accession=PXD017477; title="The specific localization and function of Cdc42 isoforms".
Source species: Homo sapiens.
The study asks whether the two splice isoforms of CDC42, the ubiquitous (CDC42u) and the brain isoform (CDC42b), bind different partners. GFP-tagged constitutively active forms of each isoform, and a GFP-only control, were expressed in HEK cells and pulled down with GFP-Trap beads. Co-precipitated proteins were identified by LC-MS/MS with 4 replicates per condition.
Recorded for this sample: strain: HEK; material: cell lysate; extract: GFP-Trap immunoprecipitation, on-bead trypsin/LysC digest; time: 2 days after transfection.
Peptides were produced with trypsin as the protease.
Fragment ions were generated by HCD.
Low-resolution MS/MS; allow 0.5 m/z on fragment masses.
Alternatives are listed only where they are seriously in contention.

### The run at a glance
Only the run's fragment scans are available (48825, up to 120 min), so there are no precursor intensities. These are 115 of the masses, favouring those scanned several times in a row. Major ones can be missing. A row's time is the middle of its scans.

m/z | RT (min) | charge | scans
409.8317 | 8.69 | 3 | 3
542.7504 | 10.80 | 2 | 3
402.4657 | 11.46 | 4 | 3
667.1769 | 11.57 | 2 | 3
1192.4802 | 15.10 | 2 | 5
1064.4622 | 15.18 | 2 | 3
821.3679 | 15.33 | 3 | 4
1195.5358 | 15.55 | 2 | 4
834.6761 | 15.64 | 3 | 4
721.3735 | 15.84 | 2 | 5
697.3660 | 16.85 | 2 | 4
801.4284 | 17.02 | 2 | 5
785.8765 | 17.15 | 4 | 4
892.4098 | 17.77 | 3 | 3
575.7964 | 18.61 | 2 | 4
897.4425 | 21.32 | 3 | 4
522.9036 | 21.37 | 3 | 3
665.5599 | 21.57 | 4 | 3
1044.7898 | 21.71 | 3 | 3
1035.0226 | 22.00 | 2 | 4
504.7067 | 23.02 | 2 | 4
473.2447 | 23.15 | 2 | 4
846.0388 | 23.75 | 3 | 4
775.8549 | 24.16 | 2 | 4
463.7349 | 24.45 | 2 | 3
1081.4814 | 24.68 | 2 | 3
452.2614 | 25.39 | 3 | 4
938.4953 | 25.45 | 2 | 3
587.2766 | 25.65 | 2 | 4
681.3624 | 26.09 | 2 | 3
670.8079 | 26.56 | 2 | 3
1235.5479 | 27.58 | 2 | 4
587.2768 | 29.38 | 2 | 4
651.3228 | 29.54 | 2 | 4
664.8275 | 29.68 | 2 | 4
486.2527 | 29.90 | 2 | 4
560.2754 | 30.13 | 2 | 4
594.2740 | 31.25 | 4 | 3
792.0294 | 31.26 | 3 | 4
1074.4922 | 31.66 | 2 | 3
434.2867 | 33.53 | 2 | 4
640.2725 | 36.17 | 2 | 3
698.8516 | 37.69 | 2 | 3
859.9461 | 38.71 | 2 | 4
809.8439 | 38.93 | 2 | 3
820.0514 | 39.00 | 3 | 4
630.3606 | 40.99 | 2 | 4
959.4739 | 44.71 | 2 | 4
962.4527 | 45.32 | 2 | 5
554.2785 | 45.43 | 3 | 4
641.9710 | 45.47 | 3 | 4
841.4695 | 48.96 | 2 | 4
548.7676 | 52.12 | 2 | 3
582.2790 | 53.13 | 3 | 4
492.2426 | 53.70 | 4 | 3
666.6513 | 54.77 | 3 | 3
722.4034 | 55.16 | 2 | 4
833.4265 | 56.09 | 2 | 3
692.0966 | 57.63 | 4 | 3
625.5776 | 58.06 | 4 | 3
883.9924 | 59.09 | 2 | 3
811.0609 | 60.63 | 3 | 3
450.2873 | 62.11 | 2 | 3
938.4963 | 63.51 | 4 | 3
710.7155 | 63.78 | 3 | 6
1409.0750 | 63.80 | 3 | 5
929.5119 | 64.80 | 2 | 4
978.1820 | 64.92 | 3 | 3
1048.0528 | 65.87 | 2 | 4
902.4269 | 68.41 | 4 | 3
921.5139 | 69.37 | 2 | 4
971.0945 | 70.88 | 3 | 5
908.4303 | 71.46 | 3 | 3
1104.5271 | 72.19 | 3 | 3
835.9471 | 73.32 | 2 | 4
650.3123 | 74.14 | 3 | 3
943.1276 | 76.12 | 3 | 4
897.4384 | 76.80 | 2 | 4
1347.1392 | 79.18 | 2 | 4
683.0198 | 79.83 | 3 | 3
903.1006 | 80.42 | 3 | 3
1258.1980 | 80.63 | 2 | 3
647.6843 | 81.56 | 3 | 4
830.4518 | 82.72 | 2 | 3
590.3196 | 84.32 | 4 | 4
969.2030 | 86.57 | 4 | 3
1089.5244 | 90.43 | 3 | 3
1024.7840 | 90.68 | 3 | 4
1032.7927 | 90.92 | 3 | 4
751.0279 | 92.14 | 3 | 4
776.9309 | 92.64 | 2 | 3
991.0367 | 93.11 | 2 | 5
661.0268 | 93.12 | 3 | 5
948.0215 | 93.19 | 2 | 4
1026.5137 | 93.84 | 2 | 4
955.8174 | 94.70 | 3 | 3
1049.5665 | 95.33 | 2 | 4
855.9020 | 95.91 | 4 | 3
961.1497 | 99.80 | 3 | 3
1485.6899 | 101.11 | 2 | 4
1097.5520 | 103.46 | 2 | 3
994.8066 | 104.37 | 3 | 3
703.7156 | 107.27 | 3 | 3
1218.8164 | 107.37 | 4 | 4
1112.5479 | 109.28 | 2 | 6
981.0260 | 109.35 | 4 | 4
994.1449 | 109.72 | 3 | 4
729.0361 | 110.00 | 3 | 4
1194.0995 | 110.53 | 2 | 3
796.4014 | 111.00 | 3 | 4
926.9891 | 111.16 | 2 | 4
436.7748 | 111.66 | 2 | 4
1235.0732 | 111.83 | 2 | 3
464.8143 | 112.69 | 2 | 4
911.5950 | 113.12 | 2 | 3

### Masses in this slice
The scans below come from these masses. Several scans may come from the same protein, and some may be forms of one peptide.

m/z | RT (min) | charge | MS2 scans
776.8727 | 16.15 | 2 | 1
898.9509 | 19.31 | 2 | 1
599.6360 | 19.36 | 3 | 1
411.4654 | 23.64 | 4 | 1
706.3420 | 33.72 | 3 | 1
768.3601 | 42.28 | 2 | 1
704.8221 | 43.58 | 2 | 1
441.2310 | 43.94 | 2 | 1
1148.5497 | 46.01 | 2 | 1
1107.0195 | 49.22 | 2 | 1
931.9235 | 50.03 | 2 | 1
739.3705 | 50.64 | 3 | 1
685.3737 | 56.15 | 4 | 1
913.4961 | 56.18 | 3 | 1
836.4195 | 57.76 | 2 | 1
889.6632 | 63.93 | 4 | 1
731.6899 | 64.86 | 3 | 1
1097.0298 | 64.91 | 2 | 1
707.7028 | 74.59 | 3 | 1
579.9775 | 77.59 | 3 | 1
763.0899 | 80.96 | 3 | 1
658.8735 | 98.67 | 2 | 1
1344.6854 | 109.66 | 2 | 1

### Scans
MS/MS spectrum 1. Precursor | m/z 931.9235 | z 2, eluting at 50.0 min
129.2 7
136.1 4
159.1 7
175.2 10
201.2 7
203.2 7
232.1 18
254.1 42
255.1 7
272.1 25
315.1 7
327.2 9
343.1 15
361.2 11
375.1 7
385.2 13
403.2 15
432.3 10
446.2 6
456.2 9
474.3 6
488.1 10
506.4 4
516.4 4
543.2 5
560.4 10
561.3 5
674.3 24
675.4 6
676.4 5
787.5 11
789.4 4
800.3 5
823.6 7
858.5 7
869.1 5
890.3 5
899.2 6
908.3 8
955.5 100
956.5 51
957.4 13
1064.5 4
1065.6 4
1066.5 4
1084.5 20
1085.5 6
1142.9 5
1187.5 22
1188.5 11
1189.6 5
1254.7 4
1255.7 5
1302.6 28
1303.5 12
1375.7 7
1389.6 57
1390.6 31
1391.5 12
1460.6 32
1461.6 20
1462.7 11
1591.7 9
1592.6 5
Proposed sequence: ASIMASDCEPALNQAEGR
ID confidence: highly likely, 90%
Labelled peaks: b2 (159.1), y1 (175.2), y2 (232.1), b3-H2O (254.1), b3 (272.1), y3-H2O (343.1), y3 (361.2), a4 (375.1), b4-H2O (385.2), b4 (403.2), y4 (432.3), a5 (446.2), b5-H2O (456.2), b5 (474.3), y5 (560.4), y6 (674.3), y6 iso1 (675.4), y7 or y15-H2O(2+) (787.5), y8 (858.5), b9-H2O (890.3), b9 (908.3), y9 (955.5), y9 iso1 (956.5), y10 (1084.5), y10 iso1 (1085.5), y11 (1187.5), y11 iso1 (1188.5), y12 (1302.6), y13 (1389.6), y13 iso1 (1390.6), y14 (1460.6), y14 iso1 (1461.6), y15 (1591.7), y15 iso1 (1592.6)

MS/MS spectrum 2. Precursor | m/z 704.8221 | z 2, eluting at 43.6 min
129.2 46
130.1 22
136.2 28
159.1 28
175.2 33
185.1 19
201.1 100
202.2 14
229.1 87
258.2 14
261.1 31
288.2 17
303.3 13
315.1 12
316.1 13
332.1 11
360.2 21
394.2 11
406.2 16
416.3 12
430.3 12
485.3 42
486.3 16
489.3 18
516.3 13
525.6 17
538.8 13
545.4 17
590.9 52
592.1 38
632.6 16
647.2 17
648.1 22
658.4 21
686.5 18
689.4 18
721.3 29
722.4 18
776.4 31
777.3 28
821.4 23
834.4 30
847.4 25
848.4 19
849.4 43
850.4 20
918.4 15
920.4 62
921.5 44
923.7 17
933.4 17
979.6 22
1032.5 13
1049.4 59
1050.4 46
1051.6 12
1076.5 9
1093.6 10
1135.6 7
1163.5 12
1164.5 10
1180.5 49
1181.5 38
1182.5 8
Proposed sequence: DLMEAQEWCRK
ID confidence: highly likely, 90%
Labelled peaks: W immonium (159.1), a2 (201.1), b2 (229.1), y2 (303.3), a3 (332.1), b3 (360.2), y3 (406.2), b4 (489.3), y9(2+) (590.9), y4 (592.1), y10(2+) (647.2), y5 (721.3), y5 iso1 (722.4), y6 (849.4), y6 iso1 (850.4), y7 (920.4), y7 iso1 (921.5), y8 (1049.4), y8 iso1 (1050.4), y9-NH3 (1163.5), y9-NH3 iso1 (1164.5), y9 (1180.5), y9 iso1 (1181.5)

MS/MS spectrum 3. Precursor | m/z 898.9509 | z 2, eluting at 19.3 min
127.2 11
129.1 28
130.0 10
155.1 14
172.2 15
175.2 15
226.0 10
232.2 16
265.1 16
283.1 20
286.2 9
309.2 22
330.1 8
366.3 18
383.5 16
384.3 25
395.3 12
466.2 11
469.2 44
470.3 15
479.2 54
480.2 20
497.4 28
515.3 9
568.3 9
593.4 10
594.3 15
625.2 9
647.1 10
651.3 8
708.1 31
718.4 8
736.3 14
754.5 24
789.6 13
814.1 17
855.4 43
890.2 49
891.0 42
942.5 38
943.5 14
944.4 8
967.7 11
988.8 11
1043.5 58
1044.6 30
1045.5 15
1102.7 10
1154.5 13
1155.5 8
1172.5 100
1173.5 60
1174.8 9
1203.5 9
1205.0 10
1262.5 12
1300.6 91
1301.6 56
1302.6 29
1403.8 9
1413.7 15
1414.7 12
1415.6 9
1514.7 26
Proposed sequence: GPQTLKETSFNQAYGR
ID confidence: almost certain, 99%
Labelled peaks: a2 (127.2), b2 (155.1), y1 (175.2), y2 (232.2), b3-H2O (265.1), b3 (283.1), b4-H2O (366.3), b4 (384.3), y3 (395.3), y4 (466.2), b5-H2O (479.2), b5 (497.4), y5 (594.3), y11(2+) (651.3), b7 (754.5), y7 or b8 (855.4), precursor-H2O(2+) (890.2), y8 (942.5), y8 iso1 (943.5), y9 (1043.5), y9 iso1 (1044.6), y10-H2O (1154.5), y10 (1172.5), y10 iso1 (1173.5), b11 (1203.5), y11 (1300.6), y11 iso1 (1301.6), y12 (1413.7), y12 iso1 (1414.7), y13 (1514.7)

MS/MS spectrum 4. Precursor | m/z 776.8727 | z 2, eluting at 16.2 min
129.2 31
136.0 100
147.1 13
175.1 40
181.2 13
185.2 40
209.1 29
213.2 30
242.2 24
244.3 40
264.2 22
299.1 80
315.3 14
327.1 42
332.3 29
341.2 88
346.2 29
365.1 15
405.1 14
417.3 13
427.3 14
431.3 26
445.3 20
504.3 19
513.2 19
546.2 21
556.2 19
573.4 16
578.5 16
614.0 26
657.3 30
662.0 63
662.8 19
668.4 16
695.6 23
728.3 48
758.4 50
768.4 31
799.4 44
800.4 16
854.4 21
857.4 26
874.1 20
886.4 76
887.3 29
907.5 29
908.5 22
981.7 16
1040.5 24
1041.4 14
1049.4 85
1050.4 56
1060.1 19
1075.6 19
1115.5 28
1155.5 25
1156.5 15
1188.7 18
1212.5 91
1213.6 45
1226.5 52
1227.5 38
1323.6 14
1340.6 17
Proposed sequence: VLQYYSAATEHDR
ID confidence: almost certain, 99%
Labelled peaks: Y immonium (136.0), y1 (175.1), a2 (185.2), b2 (213.2), b3 (341.2), y6(2+) (365.1), y3 (427.3), b4 (504.3), y4 (556.2), y5 (657.3), y6 (728.3), y7 (799.4), y7 iso1 (800.4), y8 (886.4), y8 iso1 (887.3), y9 (1049.4), y9 iso1 (1050.4), y10 (1212.5), y10 iso1 (1213.6), y11-NH3 (1323.6), y11 (1340.6)

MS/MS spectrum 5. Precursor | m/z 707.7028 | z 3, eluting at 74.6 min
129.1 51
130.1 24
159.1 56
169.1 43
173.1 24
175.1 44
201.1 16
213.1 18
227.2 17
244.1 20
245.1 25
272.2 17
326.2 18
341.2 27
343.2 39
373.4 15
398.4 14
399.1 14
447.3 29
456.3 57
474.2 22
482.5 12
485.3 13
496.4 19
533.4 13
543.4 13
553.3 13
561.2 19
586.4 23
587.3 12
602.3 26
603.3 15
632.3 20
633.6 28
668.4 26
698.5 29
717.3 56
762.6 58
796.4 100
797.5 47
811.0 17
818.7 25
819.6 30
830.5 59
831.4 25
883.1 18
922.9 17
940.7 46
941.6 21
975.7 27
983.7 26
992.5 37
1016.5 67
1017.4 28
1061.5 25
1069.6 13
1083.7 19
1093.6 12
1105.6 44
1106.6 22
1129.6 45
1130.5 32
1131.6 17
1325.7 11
Proposed sequence: RIADPDQPVLWLDQMPAR
ID confidence: almost certain, 99%
Labelled peaks: a1 (129.1), W immonium (159.1), y1 (175.1), y3-NH3 (326.2), b3 (341.2), y3 (343.2), b8(2+) (447.3), b4 (456.3), y4 (474.2), b5 or b10(2+) (553.3), y5 (602.3), b6 (668.4), y6 (717.3), b7 (796.4), b7 iso1 (797.5), y7 (830.5), y7 iso1 (831.4), b9 (992.5), y8 (1016.5), y8 iso1 (1017.4), b10 (1105.6), b10 iso1 (1106.6), y9 (1129.6), y9 iso1 (1130.5), y11 (1325.7)

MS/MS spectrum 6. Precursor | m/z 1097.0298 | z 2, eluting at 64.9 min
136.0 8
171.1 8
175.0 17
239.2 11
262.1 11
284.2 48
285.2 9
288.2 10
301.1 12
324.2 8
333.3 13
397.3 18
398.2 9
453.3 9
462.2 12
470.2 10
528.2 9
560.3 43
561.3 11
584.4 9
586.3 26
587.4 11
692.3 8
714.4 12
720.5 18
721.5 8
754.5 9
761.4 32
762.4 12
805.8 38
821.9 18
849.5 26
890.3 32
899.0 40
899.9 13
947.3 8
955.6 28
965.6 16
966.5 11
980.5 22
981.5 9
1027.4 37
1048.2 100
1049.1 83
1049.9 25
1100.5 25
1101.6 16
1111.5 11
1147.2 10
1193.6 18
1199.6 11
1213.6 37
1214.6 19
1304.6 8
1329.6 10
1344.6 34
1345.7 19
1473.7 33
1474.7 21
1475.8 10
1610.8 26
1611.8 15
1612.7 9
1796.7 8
Proposed sequence: VAILWHEMWHEGLEEASR
ID confidence: almost certain, 99%
Labelled peaks: b2 (171.1), y1 (175.0), y2 (262.1), b3 (284.2), y3 (333.3), b4 (397.3), y4 (462.2), a6 (692.3), b6 (720.5), b6 iso1 (721.5), y7 (761.4), y7 iso1 (762.4), y13(2+) (805.8), b7 (849.5), y8 (890.3), y14(2+) (899.0), y15(2+) (955.6), b8 (980.5), b8 iso1 (981.5), y9 (1027.4), y10 (1213.6), y10 iso1 (1214.6), y11 (1344.6), y11 iso1 (1345.7), y12 (1473.7), y12 iso1 (1474.7), y13 (1610.8), y13 iso1 (1611.8), y14 (1796.7)

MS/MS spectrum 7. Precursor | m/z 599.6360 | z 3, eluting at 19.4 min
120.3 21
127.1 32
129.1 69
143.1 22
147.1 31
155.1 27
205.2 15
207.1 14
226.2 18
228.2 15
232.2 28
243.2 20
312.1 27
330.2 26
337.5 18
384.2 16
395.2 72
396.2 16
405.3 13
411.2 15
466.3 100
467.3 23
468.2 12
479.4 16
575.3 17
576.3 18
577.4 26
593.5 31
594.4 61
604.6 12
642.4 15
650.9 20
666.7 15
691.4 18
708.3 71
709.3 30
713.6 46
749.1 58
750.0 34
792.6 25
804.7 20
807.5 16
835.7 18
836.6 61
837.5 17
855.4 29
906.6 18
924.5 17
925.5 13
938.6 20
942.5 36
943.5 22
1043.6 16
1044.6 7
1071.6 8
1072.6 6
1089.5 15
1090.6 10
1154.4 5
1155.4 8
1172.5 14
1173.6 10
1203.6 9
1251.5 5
Same neutral mass as scan 3, at another charge and at about the same time. The peaks in common include scan 3's b11, y2, y3, y4, y5, y9, y10 and y11(2+).
Proposed sequence: GPQTLKETSFNQAYGR
ID confidence: almost certain, 99%
Labelled peaks: a2 (127.1), b2 (155.1), y2 (232.2), b4 (384.2), y3 (395.2), y3 iso1 (396.2), y4 (466.3), y4 iso1 (467.3), y5-H2O (576.3), y5 (594.4), y11(2+) (650.9), b12(2+) (666.7), y6-NH3 (691.4), y6 (708.3), y6 iso1 (709.3), y13-H2O(2+) (749.1), y7 or b8 (855.4), y8 or b9 (942.5), y9 (1043.6), y9 iso1 (1044.6), b10-H2O (1071.6), b10 (1089.5), b10 iso1 (1090.6), y10-H2O (1154.4), y10-NH3 (1155.4), y10 (1172.5), y10 iso1 (1173.6), b11 (1203.6)

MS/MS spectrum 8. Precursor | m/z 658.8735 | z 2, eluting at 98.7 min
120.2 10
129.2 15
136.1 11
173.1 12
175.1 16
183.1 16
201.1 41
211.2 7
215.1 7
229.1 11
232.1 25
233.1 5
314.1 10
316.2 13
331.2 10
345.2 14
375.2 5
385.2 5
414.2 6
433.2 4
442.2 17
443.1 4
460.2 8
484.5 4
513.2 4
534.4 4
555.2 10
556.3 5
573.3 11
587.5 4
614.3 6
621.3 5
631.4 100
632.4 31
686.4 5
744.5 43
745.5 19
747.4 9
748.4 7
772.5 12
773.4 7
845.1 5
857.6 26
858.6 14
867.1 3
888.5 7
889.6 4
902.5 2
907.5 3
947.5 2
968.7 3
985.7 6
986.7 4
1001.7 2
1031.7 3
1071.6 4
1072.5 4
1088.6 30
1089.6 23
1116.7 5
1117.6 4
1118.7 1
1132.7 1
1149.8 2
Proposed sequence: EVCQLLPFLVR
ID confidence: highly likely, 90%
Labelled peaks: F immonium (120.2), y1 (175.1), a2 (201.1), b2-H2O (211.2), b2 (229.1), b3-H2O (314.1), y5(2+) (316.2), b4-H2O (442.2), b4 (460.2), y4 (534.4), b5-H2O (555.2), b5 (573.3), y5-NH3 (614.3), y5 (631.4), y5 iso1 (632.4), b6 (686.4), y6 (744.5), y6 iso1 (745.5), y7 (857.6), y7 iso1 (858.6), a8 (902.5), y8-NH3 (968.7), y8 (985.7), y8 iso1 (986.7), y9-NH3 (1071.6), y9 (1088.6), y9 iso1 (1089.6)

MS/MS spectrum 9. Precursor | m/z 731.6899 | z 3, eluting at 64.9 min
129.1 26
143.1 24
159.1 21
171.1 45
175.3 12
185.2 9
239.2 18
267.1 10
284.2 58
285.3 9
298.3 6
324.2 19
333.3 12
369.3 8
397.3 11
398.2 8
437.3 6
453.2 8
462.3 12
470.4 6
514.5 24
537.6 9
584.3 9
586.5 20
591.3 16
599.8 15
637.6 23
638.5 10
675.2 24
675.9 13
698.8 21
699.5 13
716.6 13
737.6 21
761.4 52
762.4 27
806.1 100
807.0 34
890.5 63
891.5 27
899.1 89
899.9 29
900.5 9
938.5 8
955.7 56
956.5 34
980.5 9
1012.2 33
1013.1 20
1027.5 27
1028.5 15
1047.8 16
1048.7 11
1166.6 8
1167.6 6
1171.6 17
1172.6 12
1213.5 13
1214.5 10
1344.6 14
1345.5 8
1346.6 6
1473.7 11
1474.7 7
The same neutral mass as scan 6, in a different charge state and at about the same time. The peaks in common include that scan's y8, y9, y10, y11, y12, y13(2+), y14(2+) and y15(2+).
Proposed sequence: VAILWHEMWHEGLEEASR
ID confidence: almost certain, 99%
Labelled peaks: a2 (143.1), W immonium (159.1), b2 (171.1), b3 (284.2), y3 (333.3), a4 (369.3), b4 (397.3), y4 (462.3), y9(2+) (514.5), y13(3+) (537.6), b9(2+) (584.3), y5 (591.3), y14(3+) (599.8), y15(3+) (637.6), y16(3+) (675.2), y17(3+) (698.8), y12(2+) (737.6), y7 (761.4), y7 iso1 (762.4), y13(2+) (806.1), y8 (890.5), y8 iso1 (891.5), y14(2+) (899.1), y15(2+) (955.7), b8 (980.5), y16(2+) (1012.2), y9 (1027.5), y9 iso1 (1028.5), y17(2+) (1047.8), b9 (1166.6), b9 iso1 (1167.6), y10 (1213.5), y10 iso1 (1214.5), y11 (1344.6), y11 iso1 (1345.5), y12 (1473.7), y12 iso1 (1474.7)

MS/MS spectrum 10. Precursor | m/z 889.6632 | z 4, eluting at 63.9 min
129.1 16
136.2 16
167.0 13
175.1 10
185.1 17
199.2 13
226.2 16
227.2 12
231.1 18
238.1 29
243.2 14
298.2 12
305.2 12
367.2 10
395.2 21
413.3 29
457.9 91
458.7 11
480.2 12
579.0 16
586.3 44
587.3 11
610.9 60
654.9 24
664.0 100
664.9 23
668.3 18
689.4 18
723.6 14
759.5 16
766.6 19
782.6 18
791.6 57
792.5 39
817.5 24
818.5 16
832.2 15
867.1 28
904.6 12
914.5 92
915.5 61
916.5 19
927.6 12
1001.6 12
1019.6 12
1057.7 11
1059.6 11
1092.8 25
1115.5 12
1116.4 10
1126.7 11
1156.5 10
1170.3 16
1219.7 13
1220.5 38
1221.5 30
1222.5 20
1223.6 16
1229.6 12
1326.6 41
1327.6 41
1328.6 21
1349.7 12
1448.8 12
Proposed sequence: [+42.0106]-AEPSAATQSHSISSSSFGAEPSAPGGGGSPGACPALGTK
ID confidence: highly likely, 90%
Labelled peaks: y1-H2O (129.1), y2-NH3 (231.1), b2 (243.2), y3 (305.2), y10(2+) (457.9), b5-H2O (480.2), y6 (586.3), y6 iso1 (587.3), y16(2+) (664.0), y7 (689.4), y19-H2O(2+) (782.6), y19(2+) (791.6), y9 (817.5), y9 iso1 (818.5), y10 (914.5), y10 iso1 (915.5), y11 (1001.6), y13 (1115.5), y13 iso1 (1116.4), y15 (1229.6), y16 (1326.6)

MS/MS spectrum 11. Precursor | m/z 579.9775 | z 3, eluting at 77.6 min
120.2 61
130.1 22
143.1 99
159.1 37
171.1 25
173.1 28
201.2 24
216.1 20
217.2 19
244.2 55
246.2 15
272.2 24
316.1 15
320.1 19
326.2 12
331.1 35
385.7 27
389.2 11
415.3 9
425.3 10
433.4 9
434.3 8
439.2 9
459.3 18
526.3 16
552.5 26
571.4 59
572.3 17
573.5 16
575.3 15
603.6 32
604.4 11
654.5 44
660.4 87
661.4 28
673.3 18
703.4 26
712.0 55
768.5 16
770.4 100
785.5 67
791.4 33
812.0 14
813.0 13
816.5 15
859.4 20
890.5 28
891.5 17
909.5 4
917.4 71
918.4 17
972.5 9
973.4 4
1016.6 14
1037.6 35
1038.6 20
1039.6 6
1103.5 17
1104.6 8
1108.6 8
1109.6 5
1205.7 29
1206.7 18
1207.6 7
Proposed sequence: LSSMNPAFVMPFLRK
ID confidence: almost certain, 99%
Labelled peaks: F immonium (120.2), y1-NH3 (130.1), a2 (173.1), b2 (201.2), y10(2+) (603.6), y5 (660.4), y5 iso1 (661.4), y6 (791.4), y7 (890.5), y7 iso1 (891.5), y8 (1037.6), y8 iso1 (1038.6), y9 (1108.6), y9 iso1 (1109.6), y10 (1205.7), y10 iso1 (1206.7)

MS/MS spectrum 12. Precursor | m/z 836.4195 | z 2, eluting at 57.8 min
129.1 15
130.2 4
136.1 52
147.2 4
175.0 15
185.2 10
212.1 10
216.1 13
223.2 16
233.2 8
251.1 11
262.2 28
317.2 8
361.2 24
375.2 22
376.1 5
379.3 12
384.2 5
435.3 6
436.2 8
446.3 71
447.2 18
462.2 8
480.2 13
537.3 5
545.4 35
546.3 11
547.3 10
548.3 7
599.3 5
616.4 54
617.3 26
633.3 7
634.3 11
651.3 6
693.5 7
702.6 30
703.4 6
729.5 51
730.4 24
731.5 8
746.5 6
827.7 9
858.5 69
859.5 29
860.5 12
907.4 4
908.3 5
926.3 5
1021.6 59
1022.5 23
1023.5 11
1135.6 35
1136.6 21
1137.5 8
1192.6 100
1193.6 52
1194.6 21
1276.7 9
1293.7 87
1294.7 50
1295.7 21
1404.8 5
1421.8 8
Proposed sequence: YSQTGNYELAVALSR
ID confidence: almost certain, 99%
Labelled peaks: y1 (175.0), a2 (223.2), b2-H2O (233.2), b2 (251.1), y2 (262.2), b3-H2O (361.2), y3 (375.2), y3 iso1 (376.1), b3 (379.3), y4 (446.3), y4 iso1 (447.2), b4-H2O (462.2), b4 (480.2), b5 (537.3), y5 (545.4), y5 iso1 (546.3), y6-NH3 (599.3), y6 (616.4), y6 iso1 (617.3), b6-H2O (633.3), b6-NH3 (634.3), b6 (651.3), y13-H2O(2+) (702.6), y7 (729.5), y7 iso1 (730.4), precursor-H2O(2+) (827.7), y8 (858.5), y8 iso1 (859.5), b8-NH3 (926.3), y9 (1021.6), y9 iso1 (1022.5), y10 (1135.6), y10 iso1 (1136.6), y11 (1192.6), y11 iso1 (1193.6), y12-NH3 (1276.7), y12 (1293.7), y12 iso1 (1294.7), y13-NH3 (1404.8), y13 (1421.8)

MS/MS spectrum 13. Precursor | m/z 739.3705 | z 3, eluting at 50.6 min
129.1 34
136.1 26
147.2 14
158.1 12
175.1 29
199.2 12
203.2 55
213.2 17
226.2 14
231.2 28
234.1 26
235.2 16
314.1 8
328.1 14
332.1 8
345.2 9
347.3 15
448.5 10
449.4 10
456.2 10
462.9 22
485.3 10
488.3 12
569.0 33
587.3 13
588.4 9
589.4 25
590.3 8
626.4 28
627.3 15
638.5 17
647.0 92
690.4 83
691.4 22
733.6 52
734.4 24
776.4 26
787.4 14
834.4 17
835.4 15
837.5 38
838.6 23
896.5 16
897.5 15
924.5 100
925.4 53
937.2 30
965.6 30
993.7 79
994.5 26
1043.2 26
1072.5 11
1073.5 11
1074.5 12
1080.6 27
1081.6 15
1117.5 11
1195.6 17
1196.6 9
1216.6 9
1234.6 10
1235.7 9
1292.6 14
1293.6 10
Proposed sequence: MVLSRPCHPDDQFTTSILR
ID confidence: highly likely, 90%
Labelled peaks: y1-NH3 (158.1), y1 (175.1), a2 (203.2), b2-H2O (213.2), b2 (231.2), b8(2+) (462.9), y4 (488.3), b10(2+) (569.0), b5 (587.3), y5 (589.4), y5 iso1 (590.3), b11(2+) (626.4), y11(2+) (647.0), y6 (690.4), y6 iso1 (691.4), precursor-H2O(3+) (733.6), b7 (787.4), y7 (837.5), y7 iso1 (838.6), a8 (896.5), b8 (924.5), b8 iso1 (925.4), y16(2+) (937.2), y8 (965.6), y17(2+) (993.7), y18(2+) (1043.2), y9 (1080.6), y9 iso1 (1081.6), y10 (1195.6), y10 iso1 (1196.6), y11 (1292.6), y11 iso1 (1293.6)

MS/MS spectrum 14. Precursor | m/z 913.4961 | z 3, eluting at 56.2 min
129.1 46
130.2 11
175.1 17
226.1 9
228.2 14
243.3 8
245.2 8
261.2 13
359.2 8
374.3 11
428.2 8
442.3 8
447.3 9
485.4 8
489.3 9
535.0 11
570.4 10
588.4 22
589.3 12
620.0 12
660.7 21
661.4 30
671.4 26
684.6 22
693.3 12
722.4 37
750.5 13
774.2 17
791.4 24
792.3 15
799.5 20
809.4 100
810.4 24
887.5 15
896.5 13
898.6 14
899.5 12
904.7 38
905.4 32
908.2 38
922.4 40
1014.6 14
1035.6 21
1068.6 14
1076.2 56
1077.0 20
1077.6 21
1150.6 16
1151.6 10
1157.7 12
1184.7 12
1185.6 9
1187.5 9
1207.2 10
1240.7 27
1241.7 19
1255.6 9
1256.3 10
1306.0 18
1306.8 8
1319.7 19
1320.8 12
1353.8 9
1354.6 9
Proposed sequence: KTGTTVPESIHSFIGDGLVKPEALNK
ID confidence: almost certain, 99%
Labelled peaks: y1-H2O (129.1), b5(2+) (245.2), y2 (261.2), y3 (374.3), y4-NH3 (428.2), b5 (489.3), y10(2+) (535.0), b6-H2O (570.4), b6 (588.4), b12(2+) (620.0), y6 (671.4), b13(2+) (693.3), b21(3+) (722.4), y7 (799.5), y8 (898.6), b10 (1014.6), y10 (1068.6), y20(2+) (1076.2), y12 (1240.7), y12 iso1 (1241.7), y24(2+) (1255.6), y25(2+) (1306.0), y13 (1353.8), y13 iso1 (1354.6)

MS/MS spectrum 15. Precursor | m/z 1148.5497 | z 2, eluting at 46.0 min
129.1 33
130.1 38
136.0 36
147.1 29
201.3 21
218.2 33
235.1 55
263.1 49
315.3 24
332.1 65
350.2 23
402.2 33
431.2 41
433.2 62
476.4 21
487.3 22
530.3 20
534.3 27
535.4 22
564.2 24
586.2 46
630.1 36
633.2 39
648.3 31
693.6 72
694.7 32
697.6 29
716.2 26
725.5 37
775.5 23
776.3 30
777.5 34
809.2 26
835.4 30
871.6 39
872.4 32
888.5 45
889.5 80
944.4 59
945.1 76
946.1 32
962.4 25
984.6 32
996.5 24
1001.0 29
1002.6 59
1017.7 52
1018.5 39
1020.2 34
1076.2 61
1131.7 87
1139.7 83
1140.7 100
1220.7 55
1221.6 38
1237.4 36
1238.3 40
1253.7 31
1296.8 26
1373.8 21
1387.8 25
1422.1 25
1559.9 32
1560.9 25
Proposed sequence: YVSVCEGPLKEQEWNTTNAK
ID confidence: highly likely, 90%
Labelled peaks: y1-H2O (129.1), y1 (147.1), y2 (218.2), a2 (235.1), b2 (263.1), y3 (332.1), b3 (350.2), b4-H2O (431.2), y4 (433.2), y5 (534.3), y6 (648.3), b8 (835.4), y18(2+) (1017.7), precursor-H2O(2+) (1139.7), y10 (1220.7), y10 iso1 (1221.6)

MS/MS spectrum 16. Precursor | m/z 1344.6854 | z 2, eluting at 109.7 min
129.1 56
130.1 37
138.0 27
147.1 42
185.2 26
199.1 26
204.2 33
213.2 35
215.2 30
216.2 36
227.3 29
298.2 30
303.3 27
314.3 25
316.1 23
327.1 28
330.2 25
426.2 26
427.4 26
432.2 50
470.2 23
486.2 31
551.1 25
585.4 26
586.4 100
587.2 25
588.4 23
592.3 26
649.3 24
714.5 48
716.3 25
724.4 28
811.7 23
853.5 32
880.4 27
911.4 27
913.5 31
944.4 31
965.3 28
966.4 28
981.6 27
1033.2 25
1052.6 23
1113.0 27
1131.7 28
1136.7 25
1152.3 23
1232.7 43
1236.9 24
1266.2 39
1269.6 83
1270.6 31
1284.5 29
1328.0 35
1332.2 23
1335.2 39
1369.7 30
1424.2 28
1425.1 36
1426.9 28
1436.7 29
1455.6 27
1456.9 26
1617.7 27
Proposed sequence: VLTLWFDYGHWPDVNEALVEGVK picked at isotope +1
ID confidence: more likely than not, 75%
Labelled peaks: y1-H2O (129.1), y1 (147.1), a2 (185.2), b2 (213.2), y3 (303.3), b3 (314.3), y4 (432.2), a5 (585.4), b10 (1232.7), y12 (1269.6), y12 iso1 (1270.6), precursor-H2O(2+) (1335.2), y13 (1455.6)

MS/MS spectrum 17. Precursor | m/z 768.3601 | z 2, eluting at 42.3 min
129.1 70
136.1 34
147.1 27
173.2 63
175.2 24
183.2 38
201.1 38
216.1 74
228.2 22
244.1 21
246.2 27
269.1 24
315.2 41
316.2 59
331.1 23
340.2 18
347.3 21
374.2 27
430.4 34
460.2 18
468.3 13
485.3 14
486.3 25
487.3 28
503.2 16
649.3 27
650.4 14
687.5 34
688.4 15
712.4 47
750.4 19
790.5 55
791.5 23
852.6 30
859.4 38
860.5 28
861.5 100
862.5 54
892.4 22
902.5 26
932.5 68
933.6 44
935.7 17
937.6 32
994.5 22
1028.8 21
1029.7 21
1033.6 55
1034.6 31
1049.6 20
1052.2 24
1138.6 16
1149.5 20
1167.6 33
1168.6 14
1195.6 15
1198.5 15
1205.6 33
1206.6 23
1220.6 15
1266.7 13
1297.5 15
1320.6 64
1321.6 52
Proposed sequence: SQDGDTAACSLIQAR
ID confidence: highly likely, 90%
Labelled peaks: y1 (175.2), b2 (216.1), y2-H2O (228.2), y2 (246.2), b3 (331.1), y3 (374.2), b5-H2O (485.3), y4 (487.3), b5 (503.2), y6 (687.5), y6 iso1 (688.4), y7 (790.5), y7 iso1 (791.5), y8 (861.5), y8 iso1 (862.5), y9 (932.5), y9 iso1 (933.6), y10 (1033.6), y10 iso1 (1034.6), y12 (1205.6), y12 iso1 (1206.6), y13 (1320.6), y13 iso1 (1321.6)

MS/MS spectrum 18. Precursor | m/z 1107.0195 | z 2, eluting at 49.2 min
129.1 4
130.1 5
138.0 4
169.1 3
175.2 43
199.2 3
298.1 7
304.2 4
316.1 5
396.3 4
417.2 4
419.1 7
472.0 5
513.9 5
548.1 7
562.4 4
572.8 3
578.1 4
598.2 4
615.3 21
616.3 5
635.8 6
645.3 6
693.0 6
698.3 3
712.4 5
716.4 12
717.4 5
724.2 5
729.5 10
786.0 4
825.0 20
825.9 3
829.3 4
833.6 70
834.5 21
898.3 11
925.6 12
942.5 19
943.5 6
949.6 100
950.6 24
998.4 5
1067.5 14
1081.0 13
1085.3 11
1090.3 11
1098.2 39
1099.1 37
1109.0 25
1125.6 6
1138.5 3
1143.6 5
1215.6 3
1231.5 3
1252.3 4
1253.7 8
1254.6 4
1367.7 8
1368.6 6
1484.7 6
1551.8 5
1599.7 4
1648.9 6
Proposed sequence: [+42.0106]-ASDCEPALNQAEGRNPTLER
ID confidence: highly likely, 90%
Labelled peaks: y1 (175.2), b3-H2O (298.1), y2 (304.2), b3 (316.1), y3 (417.2), b4 (419.1), b5 (548.1), y5 (615.3), y5 iso1 (616.3), y11(2+) (635.8), b6 (645.3), y12(2+) (693.0), b7-H2O (698.3), y6-NH3 (712.4), b7 (716.4), b7 iso1 (717.4), y6 (729.5), b8 (829.3), y15(2+) (833.6), y16(2+) (898.3), y8 (942.5), y17(2+) (949.6), precursor-H2O(2+) (1098.2), y10-NH3 (1125.6), y12-NH3 (1367.7), y12-NH3 iso1 (1368.6), b14 (1484.7), y14-NH3 (1551.8), y15-NH3 (1648.9)

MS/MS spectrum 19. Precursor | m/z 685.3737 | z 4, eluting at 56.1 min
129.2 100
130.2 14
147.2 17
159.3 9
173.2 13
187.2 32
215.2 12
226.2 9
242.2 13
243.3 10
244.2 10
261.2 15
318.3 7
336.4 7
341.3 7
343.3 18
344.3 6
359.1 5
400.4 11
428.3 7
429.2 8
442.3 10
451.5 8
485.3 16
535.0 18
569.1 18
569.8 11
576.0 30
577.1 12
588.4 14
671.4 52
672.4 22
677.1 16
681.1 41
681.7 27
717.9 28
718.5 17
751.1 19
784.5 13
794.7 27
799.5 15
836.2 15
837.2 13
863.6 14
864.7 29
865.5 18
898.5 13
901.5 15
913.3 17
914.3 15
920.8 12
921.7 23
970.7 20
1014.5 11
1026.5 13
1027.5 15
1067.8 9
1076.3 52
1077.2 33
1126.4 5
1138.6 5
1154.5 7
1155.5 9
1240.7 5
Same neutral mass as scan 14, at another charge and at about the same time. The peaks in common include that scan's b10, y2, y6, y7, y8, y10(2+), y12 and y20(2+).
Proposed sequence: KTGTTVPESIHSFIGDGLVKPEALNK
ID confidence: almost certain, 99%
Labelled peaks: y1-H2O (129.2), y1 (147.2), y2-NH3 (244.2), y2 (261.2), y6(2+) (336.4), b7(2+) (343.3), y7(2+) (400.4), y4-NH3 (428.3), b9(2+) (451.5), y10(2+) (535.0), b6 (588.4), y6 (671.4), y6 iso1 (672.4), precursor-H2O(4+) (681.1), y20(3+) (717.9), y14(2+) or y21(3+) (751.1), y15(2+) (794.7), y7 (799.5), b16(2+) (836.2), b17(2+) (864.7), y8 (898.5), b9 (901.5), b19(2+) (970.7), b10 (1014.5), y19(2+) (1027.5), y20(2+) (1076.3), b22-H2O(2+) (1138.6), y12 (1240.7)

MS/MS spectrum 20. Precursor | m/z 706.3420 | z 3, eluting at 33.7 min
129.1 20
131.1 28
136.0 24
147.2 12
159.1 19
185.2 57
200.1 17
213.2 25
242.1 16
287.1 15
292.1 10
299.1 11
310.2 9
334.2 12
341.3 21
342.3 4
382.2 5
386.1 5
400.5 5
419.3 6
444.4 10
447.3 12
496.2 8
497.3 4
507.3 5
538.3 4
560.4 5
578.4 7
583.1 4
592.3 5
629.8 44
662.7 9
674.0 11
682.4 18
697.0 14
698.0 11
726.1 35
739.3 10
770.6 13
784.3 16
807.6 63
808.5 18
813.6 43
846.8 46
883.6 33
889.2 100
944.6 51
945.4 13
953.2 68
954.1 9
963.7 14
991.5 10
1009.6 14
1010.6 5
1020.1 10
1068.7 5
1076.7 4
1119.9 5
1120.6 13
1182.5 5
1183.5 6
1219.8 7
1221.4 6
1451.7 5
Relative to scan 4, this peptide measures about 564.27 Da heavier. Recurring here: that scan's b2 and b3. Shifted by that mass: scan 4's y1 to 739.3 (y5 here), y3 to 991.5 (y7 here), y4 to 1120.6 (y8 here), y5 to 1221.4 (y9 here).
Proposed sequence: VLQYYSAATEHDRSWYK
ID confidence: almost certain, 99%
Labelled peaks: y1-H2O (129.1), Y immonium (136.0), y1 (147.2), W immonium (159.1), a2 (185.2), b2 (213.2), y2-H2O or y4(2+) (292.1), y2 (310.2), b5(2+) (334.2), b3 (341.3), y3 (496.2), y4 (583.1), y15-H2O(3+) (629.8), y11(2+) (682.4), y12(2+) (726.1), y5 (739.3), y13(2+) (807.6), y14(2+) (889.2), y15(2+) (953.2), y7 (991.5), y16(2+) (1009.6), y8 (1120.6), y9 (1221.4)

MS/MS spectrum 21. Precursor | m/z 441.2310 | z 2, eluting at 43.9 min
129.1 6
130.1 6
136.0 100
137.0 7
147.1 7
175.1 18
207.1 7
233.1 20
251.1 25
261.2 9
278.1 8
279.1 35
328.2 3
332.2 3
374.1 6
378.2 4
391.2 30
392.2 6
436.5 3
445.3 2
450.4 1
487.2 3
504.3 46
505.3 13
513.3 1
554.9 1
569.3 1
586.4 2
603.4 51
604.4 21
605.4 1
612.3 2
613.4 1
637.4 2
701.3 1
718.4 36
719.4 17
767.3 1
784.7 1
Proposed sequence: YDVLICR
ID confidence: highly likely, 90%
Labelled peaks: y1 (175.1), a2 (251.1), b2-H2O or y2-NH3 (261.2), y2 (278.1), b2 (279.1), y3-NH3 (374.1), b3 (378.2), y3 (391.2), y3 iso1 (392.2), y4-NH3 (487.2), y4 (504.3), y4 iso1 (505.3), y5 (603.4), b5 (604.4), b5 iso1 (605.4), y6 (718.4), y6 iso1 (719.4)

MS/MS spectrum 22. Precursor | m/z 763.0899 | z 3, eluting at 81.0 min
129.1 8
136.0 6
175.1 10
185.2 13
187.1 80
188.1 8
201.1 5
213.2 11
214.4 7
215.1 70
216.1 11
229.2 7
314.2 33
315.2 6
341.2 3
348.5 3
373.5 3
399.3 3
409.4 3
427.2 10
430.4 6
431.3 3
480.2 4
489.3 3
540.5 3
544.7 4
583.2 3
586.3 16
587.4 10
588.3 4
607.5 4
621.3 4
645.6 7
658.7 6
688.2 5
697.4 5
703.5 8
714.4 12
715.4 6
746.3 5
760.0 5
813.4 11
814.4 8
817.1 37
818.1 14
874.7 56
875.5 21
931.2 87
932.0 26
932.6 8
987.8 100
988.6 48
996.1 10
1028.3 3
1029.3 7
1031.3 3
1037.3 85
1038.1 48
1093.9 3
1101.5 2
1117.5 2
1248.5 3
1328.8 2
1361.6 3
Proposed sequence: TLVLLDNLNVRETHSLFFR
ID confidence: almost certain, 99%
Labelled peaks: y1 (175.1), a2 (187.1), b2 (215.1), b3 (314.2), a4 (399.3), b4-H2O (409.4), b4 (427.2), y11(2+) (703.5), y12(2+) (760.0), y13(2+) (817.1), y14(2+) (874.7), y15(2+) (931.2), y16(2+) (987.8), y17(2+) (1037.3), y18(2+) (1093.9)

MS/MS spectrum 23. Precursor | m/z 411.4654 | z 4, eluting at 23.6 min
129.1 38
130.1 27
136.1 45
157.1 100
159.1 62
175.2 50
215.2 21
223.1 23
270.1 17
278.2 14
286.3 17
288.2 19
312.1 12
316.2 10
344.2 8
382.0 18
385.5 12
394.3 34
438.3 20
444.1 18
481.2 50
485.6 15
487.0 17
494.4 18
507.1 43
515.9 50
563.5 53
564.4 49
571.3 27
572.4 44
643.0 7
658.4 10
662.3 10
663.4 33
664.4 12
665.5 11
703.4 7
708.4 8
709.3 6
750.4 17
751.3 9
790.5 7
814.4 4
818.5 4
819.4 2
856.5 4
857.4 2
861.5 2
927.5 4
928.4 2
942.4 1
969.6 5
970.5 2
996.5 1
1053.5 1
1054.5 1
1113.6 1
Proposed sequence: ALEWLGADRNEGRR
ID confidence: almost certain, 98%
Labelled peaks: a2 or y1-H2O (157.1), W immonium (159.1), y1 (175.2), a3 (286.3), y5(2+) (316.2), y9(3+) (344.2), y10(3+) (382.0), y6(2+) (394.3), y11(3+) (444.1), y12(3+) or y8(2+) (487.0), b9(2+) (507.1), y9(2+) (515.9), b10(2+) or y10-H2O(2+) (563.5), y10(2+) (572.4), b8 (856.5), b8 iso1 (857.4)

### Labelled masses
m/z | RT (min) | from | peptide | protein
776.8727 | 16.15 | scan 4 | VLQYYSAATEHDR | MTOR
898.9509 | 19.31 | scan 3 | GPQTLKETSFNQAYGR | MTOR
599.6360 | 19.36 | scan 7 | GPQTLKETSFNQAYGR | MTOR
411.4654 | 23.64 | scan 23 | ALEWLGADRNEGRR | MTOR
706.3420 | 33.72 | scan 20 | VLQYYSAATEHDRSWYK | MTOR
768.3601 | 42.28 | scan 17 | SQDGDTAACSLIQAR | INTS1
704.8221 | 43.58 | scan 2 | DLMEAQEWCRK | MTOR
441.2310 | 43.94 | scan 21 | YDVLICR | MTOR
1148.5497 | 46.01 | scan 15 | YVSVCEGPLKEQEWNTTNAK | RIMOC1
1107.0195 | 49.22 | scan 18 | [+42.0106]-ASDCEPALNQAEGRNPTLER | NCDN
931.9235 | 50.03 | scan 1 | ASIMASDCEPALNQAEGR | NCDN
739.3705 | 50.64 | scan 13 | MVLSRPCHPDDQFTTSILR | INTS3
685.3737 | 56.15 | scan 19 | KTGTTVPESIHSFIGDGLVKPEALNK | MTOR
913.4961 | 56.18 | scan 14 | KTGTTVPESIHSFIGDGLVKPEALNK | MTOR
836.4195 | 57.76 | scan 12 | YSQTGNYELAVALSR | DDOST
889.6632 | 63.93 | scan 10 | [+42.0106]-AEPSAATQSHSISSSSFGAEPSAPGGGGSPGACPALGTK | RTN3
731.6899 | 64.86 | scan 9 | VAILWHEMWHEGLEEASR | MTOR
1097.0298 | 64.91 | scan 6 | VAILWHEMWHEGLEEASR | MTOR
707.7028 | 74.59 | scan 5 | RIADPDQPVLWLDQMPAR | TTC13
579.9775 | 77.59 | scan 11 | LSSMNPAFVMPFLRK | MTOR
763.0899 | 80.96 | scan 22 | TLVLLDNLNVRETHSLFFR | DDOST
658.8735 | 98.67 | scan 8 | EVCQLLPFLVR | NCDN
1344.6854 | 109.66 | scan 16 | VLTLWFDYGHWPDVNEALVEGVK picked at isotope +1 (uncertain) | MTOR, if the peptide is right

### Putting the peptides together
- Scans 1, 8 and 18: 3 peptides of Neurochondrin (NCDN, Q9UBB6). These scans cover residues 15-38 and 413-423 of its 729 residues.
- Scans 2, 3, 4, 6, 7, 9, 11, 14, 19, 20, 21 and 23: 9 peptides of Serine/threonine-protein kinase mTOR (MTOR, P42345). These scans cover residues 152-165, 718-732, 1209-1215, 1772-1788, 2019-2036, 2061-2087 and 2470-2495 of its 2549 residues. Scan 16 may belong here too.
- Scans 12 and 22: 2 peptides of Dolichyl-diphosphooligosaccharide--protein glycosyltransferase 48 kDa subunit (DDOST, P39656). These scans cover residues 47-65 and 283-297 of its 456 residues.